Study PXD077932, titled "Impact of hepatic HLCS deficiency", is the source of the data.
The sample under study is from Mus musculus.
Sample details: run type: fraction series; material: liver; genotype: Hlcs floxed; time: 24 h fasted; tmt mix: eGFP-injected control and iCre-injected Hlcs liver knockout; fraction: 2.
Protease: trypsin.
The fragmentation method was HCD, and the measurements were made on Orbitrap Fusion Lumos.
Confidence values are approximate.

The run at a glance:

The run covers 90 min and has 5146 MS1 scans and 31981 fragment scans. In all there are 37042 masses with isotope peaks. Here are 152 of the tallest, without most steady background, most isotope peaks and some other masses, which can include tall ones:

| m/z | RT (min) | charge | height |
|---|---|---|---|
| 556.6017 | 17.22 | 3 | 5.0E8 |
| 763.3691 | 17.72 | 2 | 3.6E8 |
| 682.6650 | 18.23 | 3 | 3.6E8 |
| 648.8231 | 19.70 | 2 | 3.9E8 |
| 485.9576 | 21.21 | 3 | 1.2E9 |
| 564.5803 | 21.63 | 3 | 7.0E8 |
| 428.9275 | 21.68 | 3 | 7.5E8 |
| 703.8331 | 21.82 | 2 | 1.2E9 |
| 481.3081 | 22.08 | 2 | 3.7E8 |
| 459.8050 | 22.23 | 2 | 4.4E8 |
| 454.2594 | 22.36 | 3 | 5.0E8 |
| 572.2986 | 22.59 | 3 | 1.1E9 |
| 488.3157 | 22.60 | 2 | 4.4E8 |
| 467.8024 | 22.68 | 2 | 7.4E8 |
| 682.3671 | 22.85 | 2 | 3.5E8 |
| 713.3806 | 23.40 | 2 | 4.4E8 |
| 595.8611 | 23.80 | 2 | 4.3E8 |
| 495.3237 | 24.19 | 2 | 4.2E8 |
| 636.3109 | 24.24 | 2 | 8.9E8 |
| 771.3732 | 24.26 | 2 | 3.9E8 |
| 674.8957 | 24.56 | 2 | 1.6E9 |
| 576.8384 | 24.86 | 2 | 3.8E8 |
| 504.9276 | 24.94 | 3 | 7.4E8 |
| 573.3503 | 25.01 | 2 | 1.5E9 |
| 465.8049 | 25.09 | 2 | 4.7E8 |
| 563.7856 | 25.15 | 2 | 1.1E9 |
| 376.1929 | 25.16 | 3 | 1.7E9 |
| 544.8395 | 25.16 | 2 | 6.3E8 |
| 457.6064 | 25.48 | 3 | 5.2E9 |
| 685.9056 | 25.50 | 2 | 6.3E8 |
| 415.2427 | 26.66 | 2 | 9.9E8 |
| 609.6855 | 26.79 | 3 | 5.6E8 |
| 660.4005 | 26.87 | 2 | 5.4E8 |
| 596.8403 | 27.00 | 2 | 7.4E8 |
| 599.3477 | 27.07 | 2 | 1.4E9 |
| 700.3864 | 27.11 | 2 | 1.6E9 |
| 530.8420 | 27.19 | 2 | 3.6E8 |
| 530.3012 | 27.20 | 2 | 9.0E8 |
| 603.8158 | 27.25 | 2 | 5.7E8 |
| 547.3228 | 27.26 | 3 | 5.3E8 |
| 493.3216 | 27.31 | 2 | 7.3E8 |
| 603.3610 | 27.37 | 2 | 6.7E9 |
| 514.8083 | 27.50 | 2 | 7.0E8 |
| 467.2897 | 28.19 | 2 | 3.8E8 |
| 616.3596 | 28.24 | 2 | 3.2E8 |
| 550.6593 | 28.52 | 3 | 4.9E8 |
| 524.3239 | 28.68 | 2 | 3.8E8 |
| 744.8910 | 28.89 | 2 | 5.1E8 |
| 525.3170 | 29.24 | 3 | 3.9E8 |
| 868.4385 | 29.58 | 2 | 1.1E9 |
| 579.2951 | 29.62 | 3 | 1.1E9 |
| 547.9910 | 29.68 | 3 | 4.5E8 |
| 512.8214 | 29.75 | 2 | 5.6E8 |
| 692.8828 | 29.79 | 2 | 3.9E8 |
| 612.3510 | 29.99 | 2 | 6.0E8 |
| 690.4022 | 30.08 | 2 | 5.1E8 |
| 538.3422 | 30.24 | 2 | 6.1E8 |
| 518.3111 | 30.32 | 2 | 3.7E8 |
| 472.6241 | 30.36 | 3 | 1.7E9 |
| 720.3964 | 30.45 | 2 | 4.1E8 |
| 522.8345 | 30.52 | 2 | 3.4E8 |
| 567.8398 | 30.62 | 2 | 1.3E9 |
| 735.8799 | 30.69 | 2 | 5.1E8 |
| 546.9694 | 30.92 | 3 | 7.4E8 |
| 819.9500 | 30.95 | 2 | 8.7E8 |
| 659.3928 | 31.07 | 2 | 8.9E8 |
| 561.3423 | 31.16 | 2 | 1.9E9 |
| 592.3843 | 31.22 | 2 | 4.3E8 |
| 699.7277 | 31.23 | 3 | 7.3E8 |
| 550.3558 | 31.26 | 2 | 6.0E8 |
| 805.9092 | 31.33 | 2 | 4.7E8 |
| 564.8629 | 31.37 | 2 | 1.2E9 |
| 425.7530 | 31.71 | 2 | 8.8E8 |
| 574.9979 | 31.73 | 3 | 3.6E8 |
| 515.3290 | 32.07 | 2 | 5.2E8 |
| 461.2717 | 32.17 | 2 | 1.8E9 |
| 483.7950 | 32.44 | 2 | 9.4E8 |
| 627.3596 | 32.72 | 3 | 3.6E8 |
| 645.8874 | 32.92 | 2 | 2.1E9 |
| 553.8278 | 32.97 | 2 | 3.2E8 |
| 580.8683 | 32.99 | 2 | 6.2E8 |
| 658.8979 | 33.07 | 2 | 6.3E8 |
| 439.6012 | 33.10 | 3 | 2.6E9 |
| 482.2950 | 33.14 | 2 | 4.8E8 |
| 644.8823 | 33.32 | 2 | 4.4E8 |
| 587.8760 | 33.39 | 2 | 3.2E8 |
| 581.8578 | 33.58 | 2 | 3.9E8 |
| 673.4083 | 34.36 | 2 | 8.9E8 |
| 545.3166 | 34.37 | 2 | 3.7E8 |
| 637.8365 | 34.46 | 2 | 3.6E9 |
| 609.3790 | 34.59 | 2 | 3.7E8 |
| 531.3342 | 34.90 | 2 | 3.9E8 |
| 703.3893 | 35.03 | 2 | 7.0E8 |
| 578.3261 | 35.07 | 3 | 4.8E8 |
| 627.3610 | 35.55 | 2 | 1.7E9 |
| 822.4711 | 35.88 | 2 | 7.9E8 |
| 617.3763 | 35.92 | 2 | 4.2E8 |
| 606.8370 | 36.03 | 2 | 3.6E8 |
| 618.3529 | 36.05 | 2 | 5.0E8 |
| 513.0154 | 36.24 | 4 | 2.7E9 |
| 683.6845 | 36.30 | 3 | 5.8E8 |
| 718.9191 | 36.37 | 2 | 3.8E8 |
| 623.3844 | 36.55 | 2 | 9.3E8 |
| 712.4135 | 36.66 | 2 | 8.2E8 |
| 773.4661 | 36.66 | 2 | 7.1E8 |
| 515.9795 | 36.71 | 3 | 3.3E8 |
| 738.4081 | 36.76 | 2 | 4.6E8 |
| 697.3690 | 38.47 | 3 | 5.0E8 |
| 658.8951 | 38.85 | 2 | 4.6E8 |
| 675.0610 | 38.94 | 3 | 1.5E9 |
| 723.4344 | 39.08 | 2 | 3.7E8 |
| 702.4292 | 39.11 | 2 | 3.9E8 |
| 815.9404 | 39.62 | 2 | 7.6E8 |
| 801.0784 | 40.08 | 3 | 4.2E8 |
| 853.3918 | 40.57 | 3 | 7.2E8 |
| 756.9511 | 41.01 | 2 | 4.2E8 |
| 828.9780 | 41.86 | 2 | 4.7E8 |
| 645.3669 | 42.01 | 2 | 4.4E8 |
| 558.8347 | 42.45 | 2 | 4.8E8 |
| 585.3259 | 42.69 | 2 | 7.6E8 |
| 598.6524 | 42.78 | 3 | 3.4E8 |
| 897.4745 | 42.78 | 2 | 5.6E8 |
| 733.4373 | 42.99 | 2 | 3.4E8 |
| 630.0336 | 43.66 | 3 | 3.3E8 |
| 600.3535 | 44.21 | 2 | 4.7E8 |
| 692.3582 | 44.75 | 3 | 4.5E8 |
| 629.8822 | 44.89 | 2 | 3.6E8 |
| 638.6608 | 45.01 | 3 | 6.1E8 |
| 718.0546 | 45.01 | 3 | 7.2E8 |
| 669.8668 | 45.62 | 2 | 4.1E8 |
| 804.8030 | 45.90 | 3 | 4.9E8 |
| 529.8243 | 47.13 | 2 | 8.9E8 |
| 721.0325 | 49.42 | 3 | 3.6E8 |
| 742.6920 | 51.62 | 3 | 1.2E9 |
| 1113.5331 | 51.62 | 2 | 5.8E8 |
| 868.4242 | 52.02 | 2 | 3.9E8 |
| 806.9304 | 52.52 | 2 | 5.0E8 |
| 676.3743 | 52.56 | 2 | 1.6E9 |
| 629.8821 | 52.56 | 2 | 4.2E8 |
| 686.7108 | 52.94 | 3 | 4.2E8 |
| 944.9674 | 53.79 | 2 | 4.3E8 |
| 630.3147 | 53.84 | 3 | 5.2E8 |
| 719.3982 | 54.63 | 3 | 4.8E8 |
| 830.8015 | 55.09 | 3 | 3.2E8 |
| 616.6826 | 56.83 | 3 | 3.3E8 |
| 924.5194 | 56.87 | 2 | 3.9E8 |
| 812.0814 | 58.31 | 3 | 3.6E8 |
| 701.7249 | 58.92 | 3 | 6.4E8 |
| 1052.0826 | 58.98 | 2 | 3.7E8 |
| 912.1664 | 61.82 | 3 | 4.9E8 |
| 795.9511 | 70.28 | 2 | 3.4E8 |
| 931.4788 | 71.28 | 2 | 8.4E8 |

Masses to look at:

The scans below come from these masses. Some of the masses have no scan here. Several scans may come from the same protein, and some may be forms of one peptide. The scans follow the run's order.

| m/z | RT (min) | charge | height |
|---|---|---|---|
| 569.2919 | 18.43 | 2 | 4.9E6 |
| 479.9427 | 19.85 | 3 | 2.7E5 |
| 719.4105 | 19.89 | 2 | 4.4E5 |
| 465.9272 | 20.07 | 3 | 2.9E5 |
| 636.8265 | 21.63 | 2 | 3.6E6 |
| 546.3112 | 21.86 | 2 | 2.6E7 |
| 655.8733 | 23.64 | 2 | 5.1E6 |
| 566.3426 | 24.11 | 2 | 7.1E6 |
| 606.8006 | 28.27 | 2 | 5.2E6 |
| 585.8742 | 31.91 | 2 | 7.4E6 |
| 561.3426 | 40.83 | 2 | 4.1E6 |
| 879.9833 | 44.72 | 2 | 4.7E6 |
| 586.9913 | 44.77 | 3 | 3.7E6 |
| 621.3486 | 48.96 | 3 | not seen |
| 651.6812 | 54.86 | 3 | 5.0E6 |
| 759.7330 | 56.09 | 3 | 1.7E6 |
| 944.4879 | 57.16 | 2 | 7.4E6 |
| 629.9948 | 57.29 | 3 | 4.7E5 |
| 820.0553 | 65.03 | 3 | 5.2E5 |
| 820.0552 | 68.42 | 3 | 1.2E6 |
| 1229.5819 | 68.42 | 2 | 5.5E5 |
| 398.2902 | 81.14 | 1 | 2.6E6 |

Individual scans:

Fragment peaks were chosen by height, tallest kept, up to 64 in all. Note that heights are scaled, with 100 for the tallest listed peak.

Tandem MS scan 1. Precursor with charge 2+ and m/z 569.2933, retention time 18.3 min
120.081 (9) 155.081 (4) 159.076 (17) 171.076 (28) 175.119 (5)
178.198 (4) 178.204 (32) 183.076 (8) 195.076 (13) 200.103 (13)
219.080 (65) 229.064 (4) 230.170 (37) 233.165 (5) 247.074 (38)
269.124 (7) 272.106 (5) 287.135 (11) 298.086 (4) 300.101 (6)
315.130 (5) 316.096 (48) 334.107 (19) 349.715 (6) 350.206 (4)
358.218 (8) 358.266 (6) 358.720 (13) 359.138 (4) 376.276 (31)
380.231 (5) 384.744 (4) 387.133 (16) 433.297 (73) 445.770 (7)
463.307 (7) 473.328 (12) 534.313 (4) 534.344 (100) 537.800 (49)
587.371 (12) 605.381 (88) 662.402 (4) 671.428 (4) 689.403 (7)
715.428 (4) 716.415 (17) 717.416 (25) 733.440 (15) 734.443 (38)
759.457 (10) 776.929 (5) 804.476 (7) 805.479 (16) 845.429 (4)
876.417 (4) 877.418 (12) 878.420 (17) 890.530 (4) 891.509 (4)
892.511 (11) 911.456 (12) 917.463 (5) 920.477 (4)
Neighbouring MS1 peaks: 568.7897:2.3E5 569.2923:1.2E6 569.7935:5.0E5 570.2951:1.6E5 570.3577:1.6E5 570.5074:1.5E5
Proposed peptide: DMSAQATGK[+229.1629]
P(correct): 99%
From: Alanine--tRNA ligase, cytoplasmic (Aars1, Q8BGQ7)
Explained peaks: [(376.28, "y1+"), (433.30, "y2+"), (534.34, "y3+"), (605.38, "y4+"), (733.44, "y5+"), (804.48, "y6+"), (891.51, "y7+"), (247.07, "b2+"), (334.11, "b3+"), (358.27, "y1-H2O+"), (587.37, "y4-H2O+"), (715.43, "y5-H2O+"), (716.42, "y5-NH3+"), (358.22, "y5-H2O++"), (229.06, "b2-H2O+"), (316.10, "b3-H2O+"), (387.13, "b4-H2O+"), (219.08, "a2+"), (159.08, "int(SA)"), (200.10, "int(AQ)"), (269.12, "int(SAQ-H2O)"), (287.14, "int(SAQ)"), (230.17, "intact tag")]

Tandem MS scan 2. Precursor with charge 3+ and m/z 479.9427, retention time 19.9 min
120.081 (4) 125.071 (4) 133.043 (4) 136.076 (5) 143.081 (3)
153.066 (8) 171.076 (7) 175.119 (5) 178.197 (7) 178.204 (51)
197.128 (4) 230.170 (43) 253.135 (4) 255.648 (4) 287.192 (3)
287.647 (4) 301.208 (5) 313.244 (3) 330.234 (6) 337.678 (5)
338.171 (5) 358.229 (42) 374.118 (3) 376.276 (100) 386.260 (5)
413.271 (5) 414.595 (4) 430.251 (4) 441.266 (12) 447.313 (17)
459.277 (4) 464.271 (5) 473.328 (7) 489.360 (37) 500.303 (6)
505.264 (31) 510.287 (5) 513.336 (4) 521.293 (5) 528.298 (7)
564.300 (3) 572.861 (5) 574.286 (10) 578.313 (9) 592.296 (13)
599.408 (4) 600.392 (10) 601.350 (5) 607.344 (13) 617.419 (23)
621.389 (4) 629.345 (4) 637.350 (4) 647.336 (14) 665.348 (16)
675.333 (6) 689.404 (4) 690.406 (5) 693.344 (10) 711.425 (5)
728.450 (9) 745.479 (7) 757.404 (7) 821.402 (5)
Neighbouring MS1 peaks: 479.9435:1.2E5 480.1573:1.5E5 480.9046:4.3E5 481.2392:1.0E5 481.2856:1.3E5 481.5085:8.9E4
Proposed peptide: [+229.1629]-GAM[+15.9949]STQQIK[+229.1629]
P(correct): 99%
From: Alanine--tRNA ligase, cytoplasmic (Aars1, Q8BGQ7)
Explained peaks: [(376.28, "y1+"), (489.36, "y2+"), (617.42, "y3+"), (745.48, "y4+"), (287.19, "b1+"), (358.23, "b2+"), (505.26, "b3+"), (592.30, "b4+"), (693.34, "b5+"), (821.40, "b6+"), (599.41, "y3-H2O+"), (600.39, "y3-NH3+"), (728.45, "y4-NH3+"), (441.27, "b3-CH4SO+"), (528.30, "b4-CH4SO+"), (574.29, "b4-H2O+"), (629.35, "b5-CH4SO+"), (675.33, "b5-H2O+"), (757.40, "b6-CH4SO+"), (330.23, "a2+"), (564.30, "a4+"), (665.35, "a5+"), (230.17, "intact tag")]

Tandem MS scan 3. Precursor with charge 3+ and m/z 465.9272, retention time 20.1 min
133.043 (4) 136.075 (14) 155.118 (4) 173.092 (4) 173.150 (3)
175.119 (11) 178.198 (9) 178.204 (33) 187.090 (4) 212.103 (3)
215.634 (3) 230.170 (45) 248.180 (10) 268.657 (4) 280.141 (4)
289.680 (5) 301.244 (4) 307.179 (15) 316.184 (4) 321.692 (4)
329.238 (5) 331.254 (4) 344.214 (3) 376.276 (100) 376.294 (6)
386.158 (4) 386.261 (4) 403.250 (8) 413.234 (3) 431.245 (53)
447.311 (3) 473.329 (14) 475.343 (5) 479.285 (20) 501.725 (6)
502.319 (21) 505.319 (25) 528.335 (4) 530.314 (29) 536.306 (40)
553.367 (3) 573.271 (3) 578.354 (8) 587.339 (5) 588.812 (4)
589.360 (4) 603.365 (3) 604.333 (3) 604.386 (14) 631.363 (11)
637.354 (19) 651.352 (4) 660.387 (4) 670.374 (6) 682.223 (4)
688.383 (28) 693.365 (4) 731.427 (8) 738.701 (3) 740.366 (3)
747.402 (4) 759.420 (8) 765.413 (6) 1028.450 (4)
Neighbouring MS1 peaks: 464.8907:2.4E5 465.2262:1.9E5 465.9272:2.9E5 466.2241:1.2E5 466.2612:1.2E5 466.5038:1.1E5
Proposed peptide: [+229.1629]-GGSVTGATC[+57.0215]K[+229.1629]
P(correct): 99%
From: Triosephosphate isomerase (Tpi1, P17751)
Explained peaks: [(376.28, "y1+"), (536.31, "y2+"), (268.66, "y2++"), (637.35, "y3+"), (765.41, "y5+"), (344.21, "b2+"), (431.25, "b3+"), (530.31, "b4+"), (631.36, "b5+"), (688.38, "b6+"), (759.42, "b7+"), (747.40, "y5-H2O+"), (413.23, "b3-H2O+"), (670.37, "b6-H2O+"), (403.25, "a3+"), (502.32, "a4+"), (603.37, "a5+"), (660.39, "a6+"), (731.43, "a7+"), (173.09, "int(AT)"), (133.04, "imm(C(cam))"), (230.17, "intact tag")]

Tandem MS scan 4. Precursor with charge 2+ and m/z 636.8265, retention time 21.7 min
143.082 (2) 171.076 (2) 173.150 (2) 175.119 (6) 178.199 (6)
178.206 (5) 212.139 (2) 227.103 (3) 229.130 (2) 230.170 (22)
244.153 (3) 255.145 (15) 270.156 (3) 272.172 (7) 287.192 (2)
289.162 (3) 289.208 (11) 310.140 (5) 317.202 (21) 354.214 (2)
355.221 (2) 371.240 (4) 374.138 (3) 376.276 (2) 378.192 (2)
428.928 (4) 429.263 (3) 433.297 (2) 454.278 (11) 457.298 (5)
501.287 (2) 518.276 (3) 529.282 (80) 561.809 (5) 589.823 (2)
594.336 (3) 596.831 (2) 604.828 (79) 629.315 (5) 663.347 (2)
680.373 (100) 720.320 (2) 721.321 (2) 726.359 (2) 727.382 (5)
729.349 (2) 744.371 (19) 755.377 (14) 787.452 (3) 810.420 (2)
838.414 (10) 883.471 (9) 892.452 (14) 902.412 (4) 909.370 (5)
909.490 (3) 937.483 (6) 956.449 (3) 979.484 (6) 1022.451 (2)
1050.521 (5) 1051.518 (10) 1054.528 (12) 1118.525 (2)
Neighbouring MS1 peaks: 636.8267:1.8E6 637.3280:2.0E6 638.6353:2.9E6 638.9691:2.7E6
Proposed peptide: [+229.1629]-SPDPEM[+15.9949]VPR
P(correct): 99%
From: Protein transport protein Sec16A (Sec16a, E9QAT4)
Explained peaks: [(175.12, "y1+"), (272.17, "y2+"), (371.24, "y3+"), (518.28, "y4+"), (744.37, "y6+"), (956.45, "y8+"), (317.20, "b1+"), (529.28, "b3+"), (755.38, "b5+"), (902.41, "b6+"), (255.15, "y2-NH3+"), (354.21, "y3-NH3+"), (454.28, "y4-CH4SO+"), (680.37, "y6-CH4SO+"), (726.36, "y6-H2O+"), (892.45, "y8-CH4SO+"), (838.41, "b6-CH4SO+"), (937.48, "b7-CH4SO+"), (289.21, "a1+"), (501.29, "a3+"), (727.38, "a5+"), (604.83, "prec-CH4SO++"), (310.14, "int(PDP)"), (374.14, "int(PEM[+15.9949])"), (230.17, "intact tag")]

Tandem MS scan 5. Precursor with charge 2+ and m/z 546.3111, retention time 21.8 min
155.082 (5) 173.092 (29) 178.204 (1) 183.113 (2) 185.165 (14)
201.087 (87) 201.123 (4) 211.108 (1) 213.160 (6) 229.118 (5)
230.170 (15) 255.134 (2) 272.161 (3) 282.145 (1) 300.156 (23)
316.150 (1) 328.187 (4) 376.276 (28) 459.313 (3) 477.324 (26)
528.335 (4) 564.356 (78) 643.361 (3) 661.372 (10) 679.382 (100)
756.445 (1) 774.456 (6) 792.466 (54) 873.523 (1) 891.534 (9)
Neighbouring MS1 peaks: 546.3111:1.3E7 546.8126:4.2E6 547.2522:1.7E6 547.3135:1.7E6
Proposed peptide: AEVLDSTK[+229.1629]
P(correct): 99%
From: Cytochrome b-c1 complex subunit Rieske, mitochondrial (Uqcrfs1, Q9CR68)
Explained peaks: [(376.28, "y1+"), (477.32, "y2+"), (564.36, "y3+"), (679.38, "y4+"), (792.47, "y5+"), (891.53, "y6+"), (201.09, "b2+"), (300.16, "b3+"), (459.31, "y2-H2O+"), (661.37, "y4-H2O+"), (774.46, "y5-H2O+"), (873.52, "y6-H2O+"), (282.15, "b3-H2O+"), (173.09, "a2+"), (272.16, "a3+"), (185.17, "int(VL-CO)"), (201.12, "int(EV-CO)"), (211.11, "int(EV-H2O)"), (213.16, "int(VL)"), (229.12, "int(EV)"), (316.15, "int(LDS)"), (328.19, "int(VLD)"), (230.17, "intact tag")]

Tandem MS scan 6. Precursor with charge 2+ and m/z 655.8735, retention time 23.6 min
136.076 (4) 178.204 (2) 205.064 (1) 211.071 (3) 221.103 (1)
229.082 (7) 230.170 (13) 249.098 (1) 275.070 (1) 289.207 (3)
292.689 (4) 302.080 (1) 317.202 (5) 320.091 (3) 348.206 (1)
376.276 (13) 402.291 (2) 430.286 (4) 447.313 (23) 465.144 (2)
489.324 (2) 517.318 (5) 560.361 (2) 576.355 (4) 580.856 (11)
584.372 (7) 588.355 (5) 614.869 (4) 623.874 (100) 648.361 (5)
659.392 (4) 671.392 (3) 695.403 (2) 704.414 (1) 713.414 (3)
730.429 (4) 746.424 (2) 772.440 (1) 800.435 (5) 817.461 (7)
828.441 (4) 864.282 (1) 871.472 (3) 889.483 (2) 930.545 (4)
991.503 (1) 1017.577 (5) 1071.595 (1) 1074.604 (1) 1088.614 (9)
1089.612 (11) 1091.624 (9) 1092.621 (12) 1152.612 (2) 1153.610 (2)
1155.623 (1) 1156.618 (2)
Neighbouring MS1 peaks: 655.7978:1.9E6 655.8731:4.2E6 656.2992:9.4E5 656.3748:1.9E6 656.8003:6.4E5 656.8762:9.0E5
Proposed peptide: [+229.1629]-SLSAM[+15.9949]EAK[+229.1629]
P(correct): 99%
From: Alanine--tRNA ligase, cytoplasmic (Aars1, Q8BGQ7)
Explained peaks: [(376.28, "y1+"), (447.31, "y2+"), (576.36, "y3+"), (317.20, "b1+"), (430.29, "b2+"), (517.32, "b3+"), (588.36, "b4+"), (659.39, "y4-CH4SO+"), (730.43, "y5-CH4SO+"), (817.46, "y6-CH4SO+"), (930.55, "y7-CH4SO+"), (671.39, "b5-CH4SO+"), (800.44, "b6-CH4SO+"), (871.47, "b7-CH4SO+"), (289.21, "a1+"), (402.29, "a2+"), (489.32, "a3+"), (560.36, "a4+"), (623.87, "prec-CH4SO++"), (230.17, "intact tag")]

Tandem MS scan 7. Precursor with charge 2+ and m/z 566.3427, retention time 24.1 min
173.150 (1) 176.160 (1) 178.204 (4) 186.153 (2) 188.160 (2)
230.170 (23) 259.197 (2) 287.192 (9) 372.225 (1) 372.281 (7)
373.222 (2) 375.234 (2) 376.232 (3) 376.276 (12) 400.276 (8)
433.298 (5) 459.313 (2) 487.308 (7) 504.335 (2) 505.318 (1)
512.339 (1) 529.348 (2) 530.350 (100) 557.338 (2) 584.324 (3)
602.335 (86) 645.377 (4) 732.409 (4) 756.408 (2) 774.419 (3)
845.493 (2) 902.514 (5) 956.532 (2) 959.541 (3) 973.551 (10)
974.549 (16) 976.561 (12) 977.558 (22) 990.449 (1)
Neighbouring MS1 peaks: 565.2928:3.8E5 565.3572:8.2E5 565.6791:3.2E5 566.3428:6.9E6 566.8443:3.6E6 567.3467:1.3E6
Proposed peptide: [+229.1629]-GLSDPGK[+229.1629]
P(correct): 99%
From: Hepatocyte nuclear factor 4-alpha (Hnf4a, P49698)
Explained peaks: [(376.28, "y1+"), (433.30, "y2+"), (530.35, "y3+"), (645.38, "y4+"), (732.41, "y5+"), (845.49, "y6+"), (287.19, "b1+"), (400.28, "b2+"), (487.31, "b3+"), (602.34, "b4+"), (756.41, "b6+"), (512.34, "y3-H2O+"), (584.32, "b4-H2O+"), (259.20, "a1+"), (372.28, "a2+"), (459.31, "a3+"), (557.34, "prec-H2O++"), (230.17, "intact tag")]

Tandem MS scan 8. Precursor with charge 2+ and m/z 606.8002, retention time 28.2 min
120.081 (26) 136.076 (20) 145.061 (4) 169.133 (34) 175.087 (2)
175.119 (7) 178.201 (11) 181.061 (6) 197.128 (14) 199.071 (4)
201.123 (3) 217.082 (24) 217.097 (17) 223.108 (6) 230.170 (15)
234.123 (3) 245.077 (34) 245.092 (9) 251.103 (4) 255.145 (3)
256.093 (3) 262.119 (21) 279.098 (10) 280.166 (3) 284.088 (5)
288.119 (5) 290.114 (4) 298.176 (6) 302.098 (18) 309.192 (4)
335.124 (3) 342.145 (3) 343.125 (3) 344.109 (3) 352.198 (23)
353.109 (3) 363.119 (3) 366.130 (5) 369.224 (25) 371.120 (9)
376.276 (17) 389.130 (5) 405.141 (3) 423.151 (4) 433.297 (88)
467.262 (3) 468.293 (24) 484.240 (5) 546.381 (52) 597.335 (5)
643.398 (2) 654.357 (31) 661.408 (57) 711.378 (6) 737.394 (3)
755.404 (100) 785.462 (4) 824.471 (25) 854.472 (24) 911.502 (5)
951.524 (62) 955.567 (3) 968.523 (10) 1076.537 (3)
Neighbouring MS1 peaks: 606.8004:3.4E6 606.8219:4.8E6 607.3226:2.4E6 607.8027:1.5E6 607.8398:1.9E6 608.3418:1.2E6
Proposed peptide: DEGSYDLGK[+229.1629]
P(correct): 99%
From: Syndecan-4 (Sdc4, O35988)
Explained peaks: [(376.28, "y1+"), (433.30, "y2+"), (546.38, "y3+"), (661.41, "y4+"), (824.47, "y5+"), (911.50, "y6+"), (968.52, "y7+"), (245.08, "b2+"), (302.10, "b3+"), (389.13, "b4+"), (643.40, "y4-H2O+"), (284.09, "b3-H2O+"), (371.12, "b4-H2O+"), (217.08, "a2+"), (366.13, "int(SYD)"), (423.15, "int(GSYD)"), (136.08, "imm(Y)"), (230.17, "intact tag")]

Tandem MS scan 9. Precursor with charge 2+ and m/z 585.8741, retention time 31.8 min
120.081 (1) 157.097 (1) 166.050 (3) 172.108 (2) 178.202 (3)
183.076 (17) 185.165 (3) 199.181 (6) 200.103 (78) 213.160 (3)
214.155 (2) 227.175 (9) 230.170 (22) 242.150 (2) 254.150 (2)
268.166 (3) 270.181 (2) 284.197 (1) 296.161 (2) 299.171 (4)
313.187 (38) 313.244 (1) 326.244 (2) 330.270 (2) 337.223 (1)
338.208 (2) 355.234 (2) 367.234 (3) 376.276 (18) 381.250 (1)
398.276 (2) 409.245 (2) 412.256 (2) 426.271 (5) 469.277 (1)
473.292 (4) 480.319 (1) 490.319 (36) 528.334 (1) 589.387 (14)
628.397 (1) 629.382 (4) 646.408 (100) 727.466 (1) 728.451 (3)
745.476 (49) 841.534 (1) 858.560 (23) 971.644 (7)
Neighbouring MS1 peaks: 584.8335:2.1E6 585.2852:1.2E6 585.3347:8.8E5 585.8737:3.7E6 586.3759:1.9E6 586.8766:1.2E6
Proposed peptide: AQILVGVNK[+229.1629]
P(correct): 99%
From: Cholinesterase (Bche, Q03311)
Explained peaks: [(376.28, "y1+"), (490.32, "y2+"), (589.39, "y3+"), (646.41, "y4+"), (745.48, "y5+"), (858.56, "y6+"), (971.64, "y7+"), (200.10, "b2+"), (313.19, "b3+"), (426.27, "b4+"), (473.29, "y2-NH3+"), (628.40, "y4-H2O+"), (629.38, "y4-NH3+"), (728.45, "y5-NH3+"), (841.53, "y6-NH3+"), (183.08, "b2-NH3+"), (296.16, "b3-NH3+"), (409.25, "b4-NH3+"), (172.11, "a2+"), (398.28, "a4+"), (157.10, "int(VG)"), (185.17, "int(LV-CO)"), (199.18, "int(IL-CO)"), (213.16, "int(LV)"), (214.16, "int(QI-CO)"), (227.18, "int(IL)"), (242.15, "int(QI)"), (270.18, "int(LVG)"), (326.24, "int(ILV)"), (355.23, "int(QIL)"), (230.17, "intact tag")]

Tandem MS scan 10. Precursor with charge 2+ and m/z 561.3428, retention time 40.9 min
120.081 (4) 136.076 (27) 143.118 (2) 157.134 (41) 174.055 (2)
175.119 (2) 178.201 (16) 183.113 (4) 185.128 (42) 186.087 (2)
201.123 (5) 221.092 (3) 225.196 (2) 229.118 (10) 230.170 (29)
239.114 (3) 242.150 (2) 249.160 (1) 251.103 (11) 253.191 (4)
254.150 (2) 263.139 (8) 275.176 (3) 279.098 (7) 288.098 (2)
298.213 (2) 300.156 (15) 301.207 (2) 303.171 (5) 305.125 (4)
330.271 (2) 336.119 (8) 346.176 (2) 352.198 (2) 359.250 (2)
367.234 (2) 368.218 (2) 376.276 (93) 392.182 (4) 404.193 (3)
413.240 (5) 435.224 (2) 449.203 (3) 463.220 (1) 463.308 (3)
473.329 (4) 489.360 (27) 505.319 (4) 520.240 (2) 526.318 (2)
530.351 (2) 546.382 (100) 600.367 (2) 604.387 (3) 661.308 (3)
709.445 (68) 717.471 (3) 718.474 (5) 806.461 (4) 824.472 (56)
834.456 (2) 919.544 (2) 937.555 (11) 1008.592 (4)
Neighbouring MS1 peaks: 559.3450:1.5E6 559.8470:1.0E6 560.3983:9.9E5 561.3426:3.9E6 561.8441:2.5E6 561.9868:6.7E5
Proposed peptide: LALDYGIK[+229.1629]
P(correct): 50%
Alternatives: LAIDYGIK[+229.1629] (50%)
From: Ras-related protein Rab-8B (Rab8b, P61028) (or a close relative)
Explained peaks under the best match: [(376.28, "y1+"), (489.36, "y2+"), (546.38, "y3+"), (709.45, "y4+"), (824.47, "y5+"), (937.56, "y6+"), (1008.59, "y7+"), (185.13, "b2+"), (298.21, "b3+"), (413.24, "b4+"), (359.25, "y1-NH3+"), (806.46, "y5-H2O+"), (919.54, "y6-H2O+"), (157.13, "a2+"), (201.12, "int(LD-CO)"), (221.09, "int(YG)"), (229.12, "int(LD)"), (251.10, "int(DY-CO)"), (279.10, "int(DY)"), (300.16, "int(ALD)"), (336.12, "int(DYG)"), (392.18, "int(LDY)"), (449.20, "int(LDYG)"), (463.22, "int(ALDY)"), (136.08, "imm(Y)"), (230.17, "intact tag")]

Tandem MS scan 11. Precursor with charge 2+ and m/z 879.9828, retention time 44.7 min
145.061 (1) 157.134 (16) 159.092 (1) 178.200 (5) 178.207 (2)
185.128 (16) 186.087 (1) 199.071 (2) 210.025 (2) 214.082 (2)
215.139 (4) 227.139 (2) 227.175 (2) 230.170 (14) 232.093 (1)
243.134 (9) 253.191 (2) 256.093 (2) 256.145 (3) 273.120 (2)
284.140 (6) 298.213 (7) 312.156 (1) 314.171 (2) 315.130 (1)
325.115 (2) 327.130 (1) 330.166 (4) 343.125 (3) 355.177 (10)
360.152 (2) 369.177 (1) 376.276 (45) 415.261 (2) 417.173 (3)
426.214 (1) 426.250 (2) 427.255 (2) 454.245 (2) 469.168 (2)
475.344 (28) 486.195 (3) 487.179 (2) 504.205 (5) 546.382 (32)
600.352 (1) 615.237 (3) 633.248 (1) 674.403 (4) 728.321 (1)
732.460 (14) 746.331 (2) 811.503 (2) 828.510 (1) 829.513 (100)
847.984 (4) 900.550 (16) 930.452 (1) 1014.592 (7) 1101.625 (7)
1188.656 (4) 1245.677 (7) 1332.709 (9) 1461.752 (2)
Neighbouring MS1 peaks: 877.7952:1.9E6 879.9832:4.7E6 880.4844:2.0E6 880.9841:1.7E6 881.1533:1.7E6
Proposed peptide: AILESGSSNAPWAVK[+229.1629]
P(correct): 99%
From: Cholinesterase (Bche, Q03311)
Explained peaks: [(376.28, "y1+"), (475.34, "y2+"), (546.38, "y3+"), (732.46, "y4+"), (829.51, "y5+"), (900.55, "y6+"), (1014.59, "y7+"), (1101.63, "y8+"), (1188.66, "y9+"), (1245.68, "y10+"), (1332.71, "y11+"), (1461.75, "y12+"), (185.13, "b2+"), (298.21, "b3+"), (427.26, "b4+"), (930.45, "b10+"), (157.13, "a2+"), (145.06, "int(SG)"), (186.09, "int(NA)"), (214.08, "int(SGS-H2O)"), (215.14, "int(LE-CO)"), (227.18, "int(IL)"), (232.09, "int(SGS)"), (243.13, "int(LE)"), (256.15, "int(PW-CO)"), (273.12, "int(SNA)"), (284.14, "int(PW)"), (312.16, "int(LES-H2O)"), (330.17, "int(LES)"), (355.18, "int(APW)"), (360.15, "int(SSNA)"), (426.21, "int(APWA)"), (454.25, "int(PWAV)"), (159.09, "imm(W)"), (230.17, "intact tag")]

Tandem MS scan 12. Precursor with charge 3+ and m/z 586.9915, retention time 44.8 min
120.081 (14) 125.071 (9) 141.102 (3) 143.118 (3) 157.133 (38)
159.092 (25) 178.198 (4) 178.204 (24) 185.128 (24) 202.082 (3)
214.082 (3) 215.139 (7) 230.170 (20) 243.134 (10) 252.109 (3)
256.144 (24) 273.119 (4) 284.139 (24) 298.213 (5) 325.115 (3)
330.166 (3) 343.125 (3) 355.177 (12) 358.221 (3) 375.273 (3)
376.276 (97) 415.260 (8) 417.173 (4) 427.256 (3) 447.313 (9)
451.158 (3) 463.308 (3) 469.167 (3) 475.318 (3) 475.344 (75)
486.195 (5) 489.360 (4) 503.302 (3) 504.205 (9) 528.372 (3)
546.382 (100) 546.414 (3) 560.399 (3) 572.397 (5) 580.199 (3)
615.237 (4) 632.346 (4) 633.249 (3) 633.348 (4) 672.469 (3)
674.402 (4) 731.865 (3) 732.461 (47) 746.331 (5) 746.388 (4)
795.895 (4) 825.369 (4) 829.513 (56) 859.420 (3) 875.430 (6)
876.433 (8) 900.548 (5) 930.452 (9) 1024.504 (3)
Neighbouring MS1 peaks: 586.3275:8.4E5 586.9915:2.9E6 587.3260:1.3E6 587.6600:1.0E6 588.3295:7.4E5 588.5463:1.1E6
Same neutral mass as scan 11, in a different charge state and at about the same time. Recurring here: scan 11's b4+, b10+, y1+, y2+, y3+, y4+, y5+ and y6+.
Proposed peptide: AILESGSSNAPWAVK[+229.1629]
P(correct): 99%
From: Cholinesterase (Bche, Q03311)
Explained peaks: [(376.28, "y1+"), (475.34, "y2+"), (546.38, "y3+"), (732.46, "y4+"), (829.51, "y5+"), (415.26, "y5++"), (900.55, "y6+"), (185.13, "b2+"), (298.21, "b3+"), (427.26, "b4+"), (859.42, "b9+"), (930.45, "b10+"), (528.37, "y3-H2O+"), (358.22, "y4-NH3++"), (157.13, "a2+"), (202.08, "int(SN)"), (215.14, "int(LE-CO)"), (243.13, "int(LE)"), (256.14, "int(PW-CO)"), (273.12, "int(SNA)"), (284.14, "int(PW)"), (330.17, "int(LES)"), (355.18, "int(APW)"), (159.09, "imm(W)"), (230.17, "intact tag")]

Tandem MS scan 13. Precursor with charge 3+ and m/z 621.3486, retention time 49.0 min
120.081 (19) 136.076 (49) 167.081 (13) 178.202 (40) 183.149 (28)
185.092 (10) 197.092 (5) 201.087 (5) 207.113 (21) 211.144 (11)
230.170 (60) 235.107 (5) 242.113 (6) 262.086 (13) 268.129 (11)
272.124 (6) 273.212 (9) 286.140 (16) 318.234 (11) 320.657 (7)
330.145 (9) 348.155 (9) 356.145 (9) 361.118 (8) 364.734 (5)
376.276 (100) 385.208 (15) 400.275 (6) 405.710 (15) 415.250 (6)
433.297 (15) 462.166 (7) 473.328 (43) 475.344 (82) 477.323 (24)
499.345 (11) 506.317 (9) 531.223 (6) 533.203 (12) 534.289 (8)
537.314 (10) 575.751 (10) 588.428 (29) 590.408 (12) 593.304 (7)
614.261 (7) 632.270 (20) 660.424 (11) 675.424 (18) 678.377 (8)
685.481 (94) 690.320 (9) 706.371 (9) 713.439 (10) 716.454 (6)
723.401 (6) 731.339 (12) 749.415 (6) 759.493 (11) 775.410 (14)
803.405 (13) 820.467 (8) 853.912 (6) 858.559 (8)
Proposed peptide: TC[+57.0215]AEAVVPSYVPIVK[+229.1629]
P(correct): 99%
From: Oxygen-dependent coproporphyrinogen-III oxidase, mitochondrial (Cpox, P36552)
Explained peaks: [(376.28, "y1+"), (475.34, "y2+"), (588.43, "y3+"), (685.48, "y4+"), (262.09, "b2+"), (462.17, "b4+"), (533.20, "b5+"), (632.27, "b6+"), (731.34, "b7+"), (614.26, "b6-H2O+"), (272.12, "int(AEA)"), (330.15, "int(PSY-H2O)"), (348.16, "int(PSY)"), (361.12, "int(C[+57.0215]AE)"), (136.08, "imm(Y)"), (230.17, "intact tag")]

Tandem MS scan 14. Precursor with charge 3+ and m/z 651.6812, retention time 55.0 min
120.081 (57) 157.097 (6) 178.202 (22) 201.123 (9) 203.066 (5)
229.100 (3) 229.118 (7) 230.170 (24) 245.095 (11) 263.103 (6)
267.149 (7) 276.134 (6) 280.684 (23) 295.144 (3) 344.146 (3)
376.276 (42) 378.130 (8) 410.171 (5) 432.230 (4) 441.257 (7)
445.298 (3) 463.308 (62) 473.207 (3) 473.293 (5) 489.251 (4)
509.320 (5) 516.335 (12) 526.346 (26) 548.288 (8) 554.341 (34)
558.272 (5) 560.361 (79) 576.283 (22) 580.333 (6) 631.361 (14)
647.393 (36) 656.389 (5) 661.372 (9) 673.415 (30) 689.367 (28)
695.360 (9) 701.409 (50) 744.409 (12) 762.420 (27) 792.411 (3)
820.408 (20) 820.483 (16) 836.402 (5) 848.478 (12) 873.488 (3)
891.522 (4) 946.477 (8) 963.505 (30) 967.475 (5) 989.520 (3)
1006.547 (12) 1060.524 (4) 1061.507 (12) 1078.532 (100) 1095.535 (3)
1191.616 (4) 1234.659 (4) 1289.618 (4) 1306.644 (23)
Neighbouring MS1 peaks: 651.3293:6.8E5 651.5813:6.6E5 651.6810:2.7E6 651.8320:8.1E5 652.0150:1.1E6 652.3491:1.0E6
Proposed peptide: RGIGGIFFDDLDSPSK[+229.1629]
P(correct): 99%
From: Oxygen-dependent coproporphyrinogen-III oxidase, mitochondrial (Cpox, P36552)
Explained peaks: [(376.28, "y1+"), (463.31, "y2+"), (560.36, "y3+"), (280.68, "y3++"), (647.39, "y4+"), (762.42, "y5+"), (441.26, "b5+"), (554.34, "b6+"), (701.41, "b7+"), (848.48, "b8+"), (963.51, "b9+"), (1078.53, "b10+"), (1191.62, "b11+"), (1306.64, "b12+"), (445.30, "y2-H2O+"), (744.41, "y5-H2O+"), (946.48, "b9-NH3+"), (1060.52, "b10-H2O+"), (1061.51, "b10-NH3+"), (1289.62, "b12-NH3+"), (526.35, "a6+"), (673.42, "a7+"), (820.48, "a8+"), (201.12, "int(DL-CO)"), (203.07, "int(DS)"), (229.12, "int(DL)"), (263.10, "int(FD)"), (267.15, "int(FF-CO)"), (295.14, "int(FF)"), (344.15, "int(DDL)"), (378.13, "int(FDD)"), (410.17, "int(FFD)"), (120.08, "imm(F)"), (230.17, "intact tag")]

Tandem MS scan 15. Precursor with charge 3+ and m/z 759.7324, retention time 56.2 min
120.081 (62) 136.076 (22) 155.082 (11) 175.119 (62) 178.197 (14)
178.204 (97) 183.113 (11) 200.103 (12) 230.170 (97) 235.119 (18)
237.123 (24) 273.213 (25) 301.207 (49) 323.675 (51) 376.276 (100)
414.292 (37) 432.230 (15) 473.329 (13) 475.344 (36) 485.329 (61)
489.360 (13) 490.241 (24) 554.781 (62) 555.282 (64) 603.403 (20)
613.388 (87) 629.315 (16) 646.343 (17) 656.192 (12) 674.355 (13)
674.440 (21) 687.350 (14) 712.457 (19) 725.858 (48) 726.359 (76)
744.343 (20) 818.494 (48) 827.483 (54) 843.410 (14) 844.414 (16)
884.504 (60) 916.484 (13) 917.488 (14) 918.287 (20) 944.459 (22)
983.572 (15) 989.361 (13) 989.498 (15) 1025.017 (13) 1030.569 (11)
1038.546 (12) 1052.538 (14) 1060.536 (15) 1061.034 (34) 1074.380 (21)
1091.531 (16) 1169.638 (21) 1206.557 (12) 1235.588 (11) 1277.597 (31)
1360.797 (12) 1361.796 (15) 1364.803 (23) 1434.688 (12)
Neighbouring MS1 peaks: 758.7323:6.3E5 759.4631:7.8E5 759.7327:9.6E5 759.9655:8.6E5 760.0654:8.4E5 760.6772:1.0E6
Proposed peptide: [+229.1629]-ALAQVDGVADFTVDRWER
P(correct): 99%
From: Oxygen-dependent coproporphyrinogen-III oxidase, mitochondrial (Cpox, P36552)
Explained peaks: [(175.12, "y1+"), (490.24, "y3+"), (646.34, "y4+"), (323.68, "y4++"), (554.78, "y8++"), (725.86, "y12++"), (301.21, "b1+"), (414.29, "b2+"), (485.33, "b3+"), (613.39, "b4+"), (712.46, "b5+"), (827.48, "b6+"), (884.50, "b7+"), (983.57, "b8+"), (1169.64, "b10+"), (629.32, "y4-NH3+"), (744.34, "y5-NH3+"), (843.41, "y6-NH3+"), (944.46, "y7-NH3+"), (1091.53, "y8-NH3+"), (1206.56, "y9-NH3+"), (1277.60, "y10-NH3+"), (273.21, "a1+"), (200.10, "int(AQ)"), (120.08, "imm(F)"), (230.17, "intact tag"), (555.28, "y8++ M+1"), (726.36, "y12++ M+1")]

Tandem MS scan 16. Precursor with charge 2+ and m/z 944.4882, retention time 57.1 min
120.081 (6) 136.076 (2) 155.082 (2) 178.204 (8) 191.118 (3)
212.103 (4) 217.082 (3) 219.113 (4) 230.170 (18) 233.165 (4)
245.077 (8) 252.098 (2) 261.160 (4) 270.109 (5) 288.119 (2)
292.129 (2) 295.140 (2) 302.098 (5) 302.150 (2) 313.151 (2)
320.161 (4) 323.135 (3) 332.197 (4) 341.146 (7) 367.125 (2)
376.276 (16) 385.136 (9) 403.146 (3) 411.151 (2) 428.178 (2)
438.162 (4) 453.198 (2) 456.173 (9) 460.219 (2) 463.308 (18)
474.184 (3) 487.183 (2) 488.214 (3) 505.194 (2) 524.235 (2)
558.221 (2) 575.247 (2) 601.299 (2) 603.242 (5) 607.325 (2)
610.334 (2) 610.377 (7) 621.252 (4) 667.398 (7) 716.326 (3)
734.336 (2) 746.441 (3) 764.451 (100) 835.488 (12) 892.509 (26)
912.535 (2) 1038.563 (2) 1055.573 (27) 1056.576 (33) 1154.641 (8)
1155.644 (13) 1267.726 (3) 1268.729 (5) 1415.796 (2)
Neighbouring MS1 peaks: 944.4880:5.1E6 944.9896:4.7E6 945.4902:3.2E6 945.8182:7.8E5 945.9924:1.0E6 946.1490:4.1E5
Proposed peptide: DEGTAFLVYGAPGFSK[+229.1629]
P(correct): 99%
From: Cholinesterase (Bche, Q03311)
Explained peaks: [(376.28, "y1+"), (463.31, "y2+"), (610.38, "y3+"), (667.40, "y4+"), (764.45, "y5+"), (835.49, "y6+"), (892.51, "y7+"), (1055.57, "y8+"), (1154.64, "y9+"), (1267.73, "y10+"), (245.08, "b2+"), (302.10, "b3+"), (403.15, "b4+"), (474.18, "b5+"), (621.25, "b6+"), (734.34, "b7+"), (746.44, "y5-H2O+"), (385.14, "b4-H2O+"), (456.17, "b5-H2O+"), (603.24, "b6-H2O+"), (716.33, "b7-H2O+"), (217.08, "a2+"), (155.08, "int(PG)"), (191.12, "int(AF-CO)"), (219.11, "int(AF)"), (233.17, "int(FL-CO)"), (261.16, "int(FL)"), (270.11, "int(EGT-H2O)"), (288.12, "int(EGT)"), (292.13, "int(YGA)"), (302.15, "int(PGF)"), (320.16, "int(TAF)"), (332.20, "int(AFL)"), (120.08, "imm(F)"), (136.08, "imm(Y)"), (230.17, "intact tag"), (1056.58, "y8+ M+1")]

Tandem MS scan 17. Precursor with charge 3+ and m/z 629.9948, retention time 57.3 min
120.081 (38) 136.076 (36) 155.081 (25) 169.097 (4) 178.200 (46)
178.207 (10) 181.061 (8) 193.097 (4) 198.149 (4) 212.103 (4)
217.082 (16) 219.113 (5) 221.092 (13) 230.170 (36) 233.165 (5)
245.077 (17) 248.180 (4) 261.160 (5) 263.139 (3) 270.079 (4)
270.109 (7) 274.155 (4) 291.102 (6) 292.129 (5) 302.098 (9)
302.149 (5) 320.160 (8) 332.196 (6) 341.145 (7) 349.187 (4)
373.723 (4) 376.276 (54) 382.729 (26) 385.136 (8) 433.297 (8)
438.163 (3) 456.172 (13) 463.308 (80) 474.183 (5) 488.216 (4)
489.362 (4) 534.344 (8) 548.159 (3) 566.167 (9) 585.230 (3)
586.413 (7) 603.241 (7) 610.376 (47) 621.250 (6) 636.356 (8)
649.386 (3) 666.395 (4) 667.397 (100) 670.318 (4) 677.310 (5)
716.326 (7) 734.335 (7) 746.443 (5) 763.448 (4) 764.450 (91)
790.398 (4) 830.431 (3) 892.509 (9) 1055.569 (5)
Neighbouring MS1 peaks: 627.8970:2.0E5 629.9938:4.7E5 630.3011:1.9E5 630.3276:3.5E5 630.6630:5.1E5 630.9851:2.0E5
The same neutral mass as scan 16, at another charge and at about the same time. The peaks in common include that scan's b7+, y1+, y2+, y3+, y4+, y5+, y7+ and y8+.
Proposed peptide: DEGTAFLVYGAPGFSK[+229.1629]
P(correct): 99%
From: Cholinesterase (Bche, Q03311)
Explained peaks: [(376.28, "y1+"), (463.31, "y2+"), (610.38, "y3+"), (667.40, "y4+"), (764.45, "y5+"), (382.73, "y5++"), (892.51, "y7+"), (1055.57, "y8+"), (245.08, "b2+"), (302.10, "b3+"), (474.18, "b5+"), (621.25, "b6+"), (734.34, "b7+"), (649.39, "y4-H2O+"), (746.44, "y5-H2O+"), (373.72, "y5-H2O++"), (385.14, "b4-H2O+"), (456.17, "b5-H2O+"), (603.24, "b6-H2O+"), (716.33, "b7-H2O+"), (217.08, "a2+"), (155.08, "int(PG)"), (169.10, "int(AP)"), (193.10, "int(YG-CO)"), (219.11, "int(AF)"), (221.09, "int(YG)"), (233.17, "int(FL-CO)"), (261.16, "int(FL)"), (263.14, "int(VY)"), (292.13, "int(YGA)"), (302.15, "int(PGF)"), (320.16, "int(TAF)"), (332.20, "int(AFL)"), (120.08, "imm(F)"), (136.08, "imm(Y)"), (230.17, "intact tag")]

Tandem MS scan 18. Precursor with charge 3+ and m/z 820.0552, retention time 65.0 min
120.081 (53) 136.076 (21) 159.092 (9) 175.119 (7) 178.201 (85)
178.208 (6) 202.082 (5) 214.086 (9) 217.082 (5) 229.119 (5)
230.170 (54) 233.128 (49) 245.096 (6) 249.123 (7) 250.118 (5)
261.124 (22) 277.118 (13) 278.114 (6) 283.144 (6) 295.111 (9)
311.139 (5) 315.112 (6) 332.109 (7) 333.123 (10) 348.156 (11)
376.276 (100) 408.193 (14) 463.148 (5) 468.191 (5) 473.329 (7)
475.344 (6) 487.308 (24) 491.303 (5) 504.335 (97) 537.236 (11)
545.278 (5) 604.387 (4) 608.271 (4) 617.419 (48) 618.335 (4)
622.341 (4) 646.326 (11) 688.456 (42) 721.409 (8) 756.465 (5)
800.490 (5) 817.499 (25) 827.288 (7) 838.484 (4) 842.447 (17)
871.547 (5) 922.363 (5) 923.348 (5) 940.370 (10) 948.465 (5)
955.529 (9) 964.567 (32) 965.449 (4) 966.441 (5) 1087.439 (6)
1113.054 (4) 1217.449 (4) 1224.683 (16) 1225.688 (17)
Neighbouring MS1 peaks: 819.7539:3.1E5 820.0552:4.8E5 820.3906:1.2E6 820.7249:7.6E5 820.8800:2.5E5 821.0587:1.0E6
Proposed peptide: MSNYDTDLFM[+15.9949]PYFEAIQK[+229.1629]
P(correct): 99%
From: Alanine--tRNA ligase, cytoplasmic (Aars1, Q8BGQ7)
Explained peaks: [(376.28, "y1+"), (504.34, "y2+"), (617.42, "y3+"), (688.46, "y4+"), (817.50, "y5+"), (964.57, "y6+"), (1224.68, "y8+"), (333.12, "b3+"), (827.29, "b7+"), (940.37, "b8+"), (1087.44, "b9+"), (487.31, "y2-NH3+"), (315.11, "b3-H2O+"), (922.36, "b8-H2O+"), (923.35, "b8-NH3+"), (1217.45, "b10-NH3+"), (202.08, "int(SN)"), (217.08, "int(DT)"), (229.12, "int(DL)"), (233.13, "int(PY-CO)"), (245.10, "int(M[+15.9949]P)"), (249.12, "int(FE-CO)"), (250.12, "int(NY-CO)"), (261.12, "int(PY)"), (277.12, "int(FE)"), (278.11, "int(NY)"), (283.14, "int(YF-CO)"), (295.11, "int(FM[+15.9949])"), (311.14, "int(YF)"), (332.11, "int(DTD)"), (348.16, "int(FEA)"), (408.19, "int(LFM[+15.9949])"), (537.24, "int(PYFE)"), (608.27, "int(PYFEA)"), (120.08, "imm(F)"), (136.08, "imm(Y)"), (230.17, "intact tag"), (1225.69, "y8+ M+1")]

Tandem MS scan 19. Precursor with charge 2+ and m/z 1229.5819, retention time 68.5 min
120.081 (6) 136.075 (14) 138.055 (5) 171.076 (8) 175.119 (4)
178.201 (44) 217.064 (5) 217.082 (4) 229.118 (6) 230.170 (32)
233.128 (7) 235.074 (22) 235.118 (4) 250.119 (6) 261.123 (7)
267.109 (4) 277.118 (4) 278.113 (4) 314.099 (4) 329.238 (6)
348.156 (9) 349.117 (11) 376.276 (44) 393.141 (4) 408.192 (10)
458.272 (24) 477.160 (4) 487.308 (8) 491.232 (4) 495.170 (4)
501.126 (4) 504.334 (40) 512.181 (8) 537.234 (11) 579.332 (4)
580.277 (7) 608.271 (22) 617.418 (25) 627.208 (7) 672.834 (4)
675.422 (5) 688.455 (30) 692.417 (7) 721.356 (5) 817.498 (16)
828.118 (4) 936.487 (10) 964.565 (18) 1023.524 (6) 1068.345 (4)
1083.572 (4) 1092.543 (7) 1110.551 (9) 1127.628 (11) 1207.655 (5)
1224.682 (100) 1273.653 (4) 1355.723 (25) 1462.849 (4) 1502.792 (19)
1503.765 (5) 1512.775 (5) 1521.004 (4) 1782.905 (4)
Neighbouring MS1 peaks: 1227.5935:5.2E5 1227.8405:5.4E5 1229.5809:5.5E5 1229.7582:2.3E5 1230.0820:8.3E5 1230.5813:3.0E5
Same neutral mass as scan 18, at another charge, but 3 min later. A modification may sit on another residue here, which would move the fragments between the two sites. Shared peaks include scan 18's y1+, y2+, y3+, y4+, y5+, y6+ and y8+.
Proposed peptide: M[+15.9949]SNYDTDLFMPYFEAIQK[+229.1629]
P(correct): 99%
From: Alanine--tRNA ligase, cytoplasmic (Aars1, Q8BGQ7)
Explained peaks: [(376.28, "y1+"), (504.33, "y2+"), (617.42, "y3+"), (688.46, "y4+"), (817.50, "y5+"), (964.57, "y6+"), (1127.63, "y7+"), (1224.68, "y8+"), (1355.72, "y9+"), (1502.79, "y10+"), (235.07, "b2+"), (349.12, "b3+"), (512.18, "b4+"), (627.21, "b5+"), (487.31, "y2-NH3+"), (1207.66, "y8-NH3+"), (171.08, "b2-CH4SO+"), (217.06, "b2-H2O+"), (217.08, "int(DT)"), (229.12, "int(DL)"), (233.13, "int(PY-CO)"), (250.12, "int(NY-CO)"), (261.12, "int(PY)"), (277.12, "int(FE)"), (278.11, "int(NY)"), (348.16, "int(FEA)"), (393.14, "int(NYD)"), (408.19, "int(PYF)"), (495.17, "int(YDTD)"), (537.23, "int(PYFE)"), (608.27, "int(PYFEA)"), (721.36, "int(PYFEAI)"), (120.08, "imm(F)"), (136.08, "imm(Y)"), (230.17, "intact tag")]

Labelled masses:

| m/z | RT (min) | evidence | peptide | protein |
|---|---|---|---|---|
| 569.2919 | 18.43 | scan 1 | DMSAQATGK[+229.1629] | Aars1 |
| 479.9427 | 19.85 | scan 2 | [+229.1629]-GAM[+15.9949]STQQIK[+229.1629] | Aars1 |
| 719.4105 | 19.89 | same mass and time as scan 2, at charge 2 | [+229.1629]-GAM[+15.9949]STQQIK[+229.1629] | Aars1 |
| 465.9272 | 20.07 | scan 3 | [+229.1629]-GGSVTGATC[+57.0215]K[+229.1629] | Tpi1 |
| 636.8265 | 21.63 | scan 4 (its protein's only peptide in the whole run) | [+229.1629]-SPDPEM[+15.9949]VPR | Sec16a (rests on one peptide) |
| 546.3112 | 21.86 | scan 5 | AEVLDSTK[+229.1629] | Uqcrfs1 |
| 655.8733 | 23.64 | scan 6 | [+229.1629]-SLSAM[+15.9949]EAK[+229.1629] | Aars1 |
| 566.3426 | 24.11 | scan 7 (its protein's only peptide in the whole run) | [+229.1629]-GLSDPGK[+229.1629] | Hnf4a (rests on one peptide) |
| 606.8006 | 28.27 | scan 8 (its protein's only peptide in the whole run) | DEGSYDLGK[+229.1629] | Sdc4 (rests on one peptide) |
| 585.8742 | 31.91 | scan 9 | AQILVGVNK[+229.1629] | Bche |
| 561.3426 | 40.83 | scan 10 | LALDYGIK[+229.1629] (I or L uncertain) | Rab8b (or a close relative) |
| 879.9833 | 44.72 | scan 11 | AILESGSSNAPWAVK[+229.1629] | Bche |
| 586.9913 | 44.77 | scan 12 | AILESGSSNAPWAVK[+229.1629] | Bche |
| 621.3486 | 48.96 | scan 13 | TC[+57.0215]AEAVVPSYVPIVK[+229.1629] | Cpox |
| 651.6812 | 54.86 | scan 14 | RGIGGIFFDDLDSPSK[+229.1629] | Cpox |
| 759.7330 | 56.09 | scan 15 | [+229.1629]-ALAQVDGVADFTVDRWER | Cpox |
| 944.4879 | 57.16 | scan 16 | DEGTAFLVYGAPGFSK[+229.1629] | Bche |
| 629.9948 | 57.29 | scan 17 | DEGTAFLVYGAPGFSK[+229.1629] | Bche |
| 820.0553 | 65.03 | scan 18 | MSNYDTDLFM[+15.9949]PYFEAIQK[+229.1629] | Aars1 |
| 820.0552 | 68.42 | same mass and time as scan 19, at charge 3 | M[+15.9949]SNYDTDLFMPYFEAIQK[+229.1629] | Aars1 |
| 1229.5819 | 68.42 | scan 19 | M[+15.9949]SNYDTDLFMPYFEAIQK[+229.1629] | Aars1 |
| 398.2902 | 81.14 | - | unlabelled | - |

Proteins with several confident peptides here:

- Scans 1, 2, 6, 18 and 19: 4 peptides of Alanine--tRNA ligase, cytoplasmic (Aars1, Q8BGQ7). These scans cover residues 255-272, 642-650, 773-780 and 935-943 of its 968 residues.
- Scans 9, 11, 12, 16 and 17: 3 peptides of Cholinesterase (Bche, Q03311). These scans cover residues 249-263 and 344-368 of its 603 residues.
- Scans 13, 14 and 15: 3 peptides of Oxygen-dependent coproporphyrinogen-III oxidase, mitochondrial (Cpox, P36552). These scans cover residues 155-172, 321-336 and 345-359 of its 443 residues.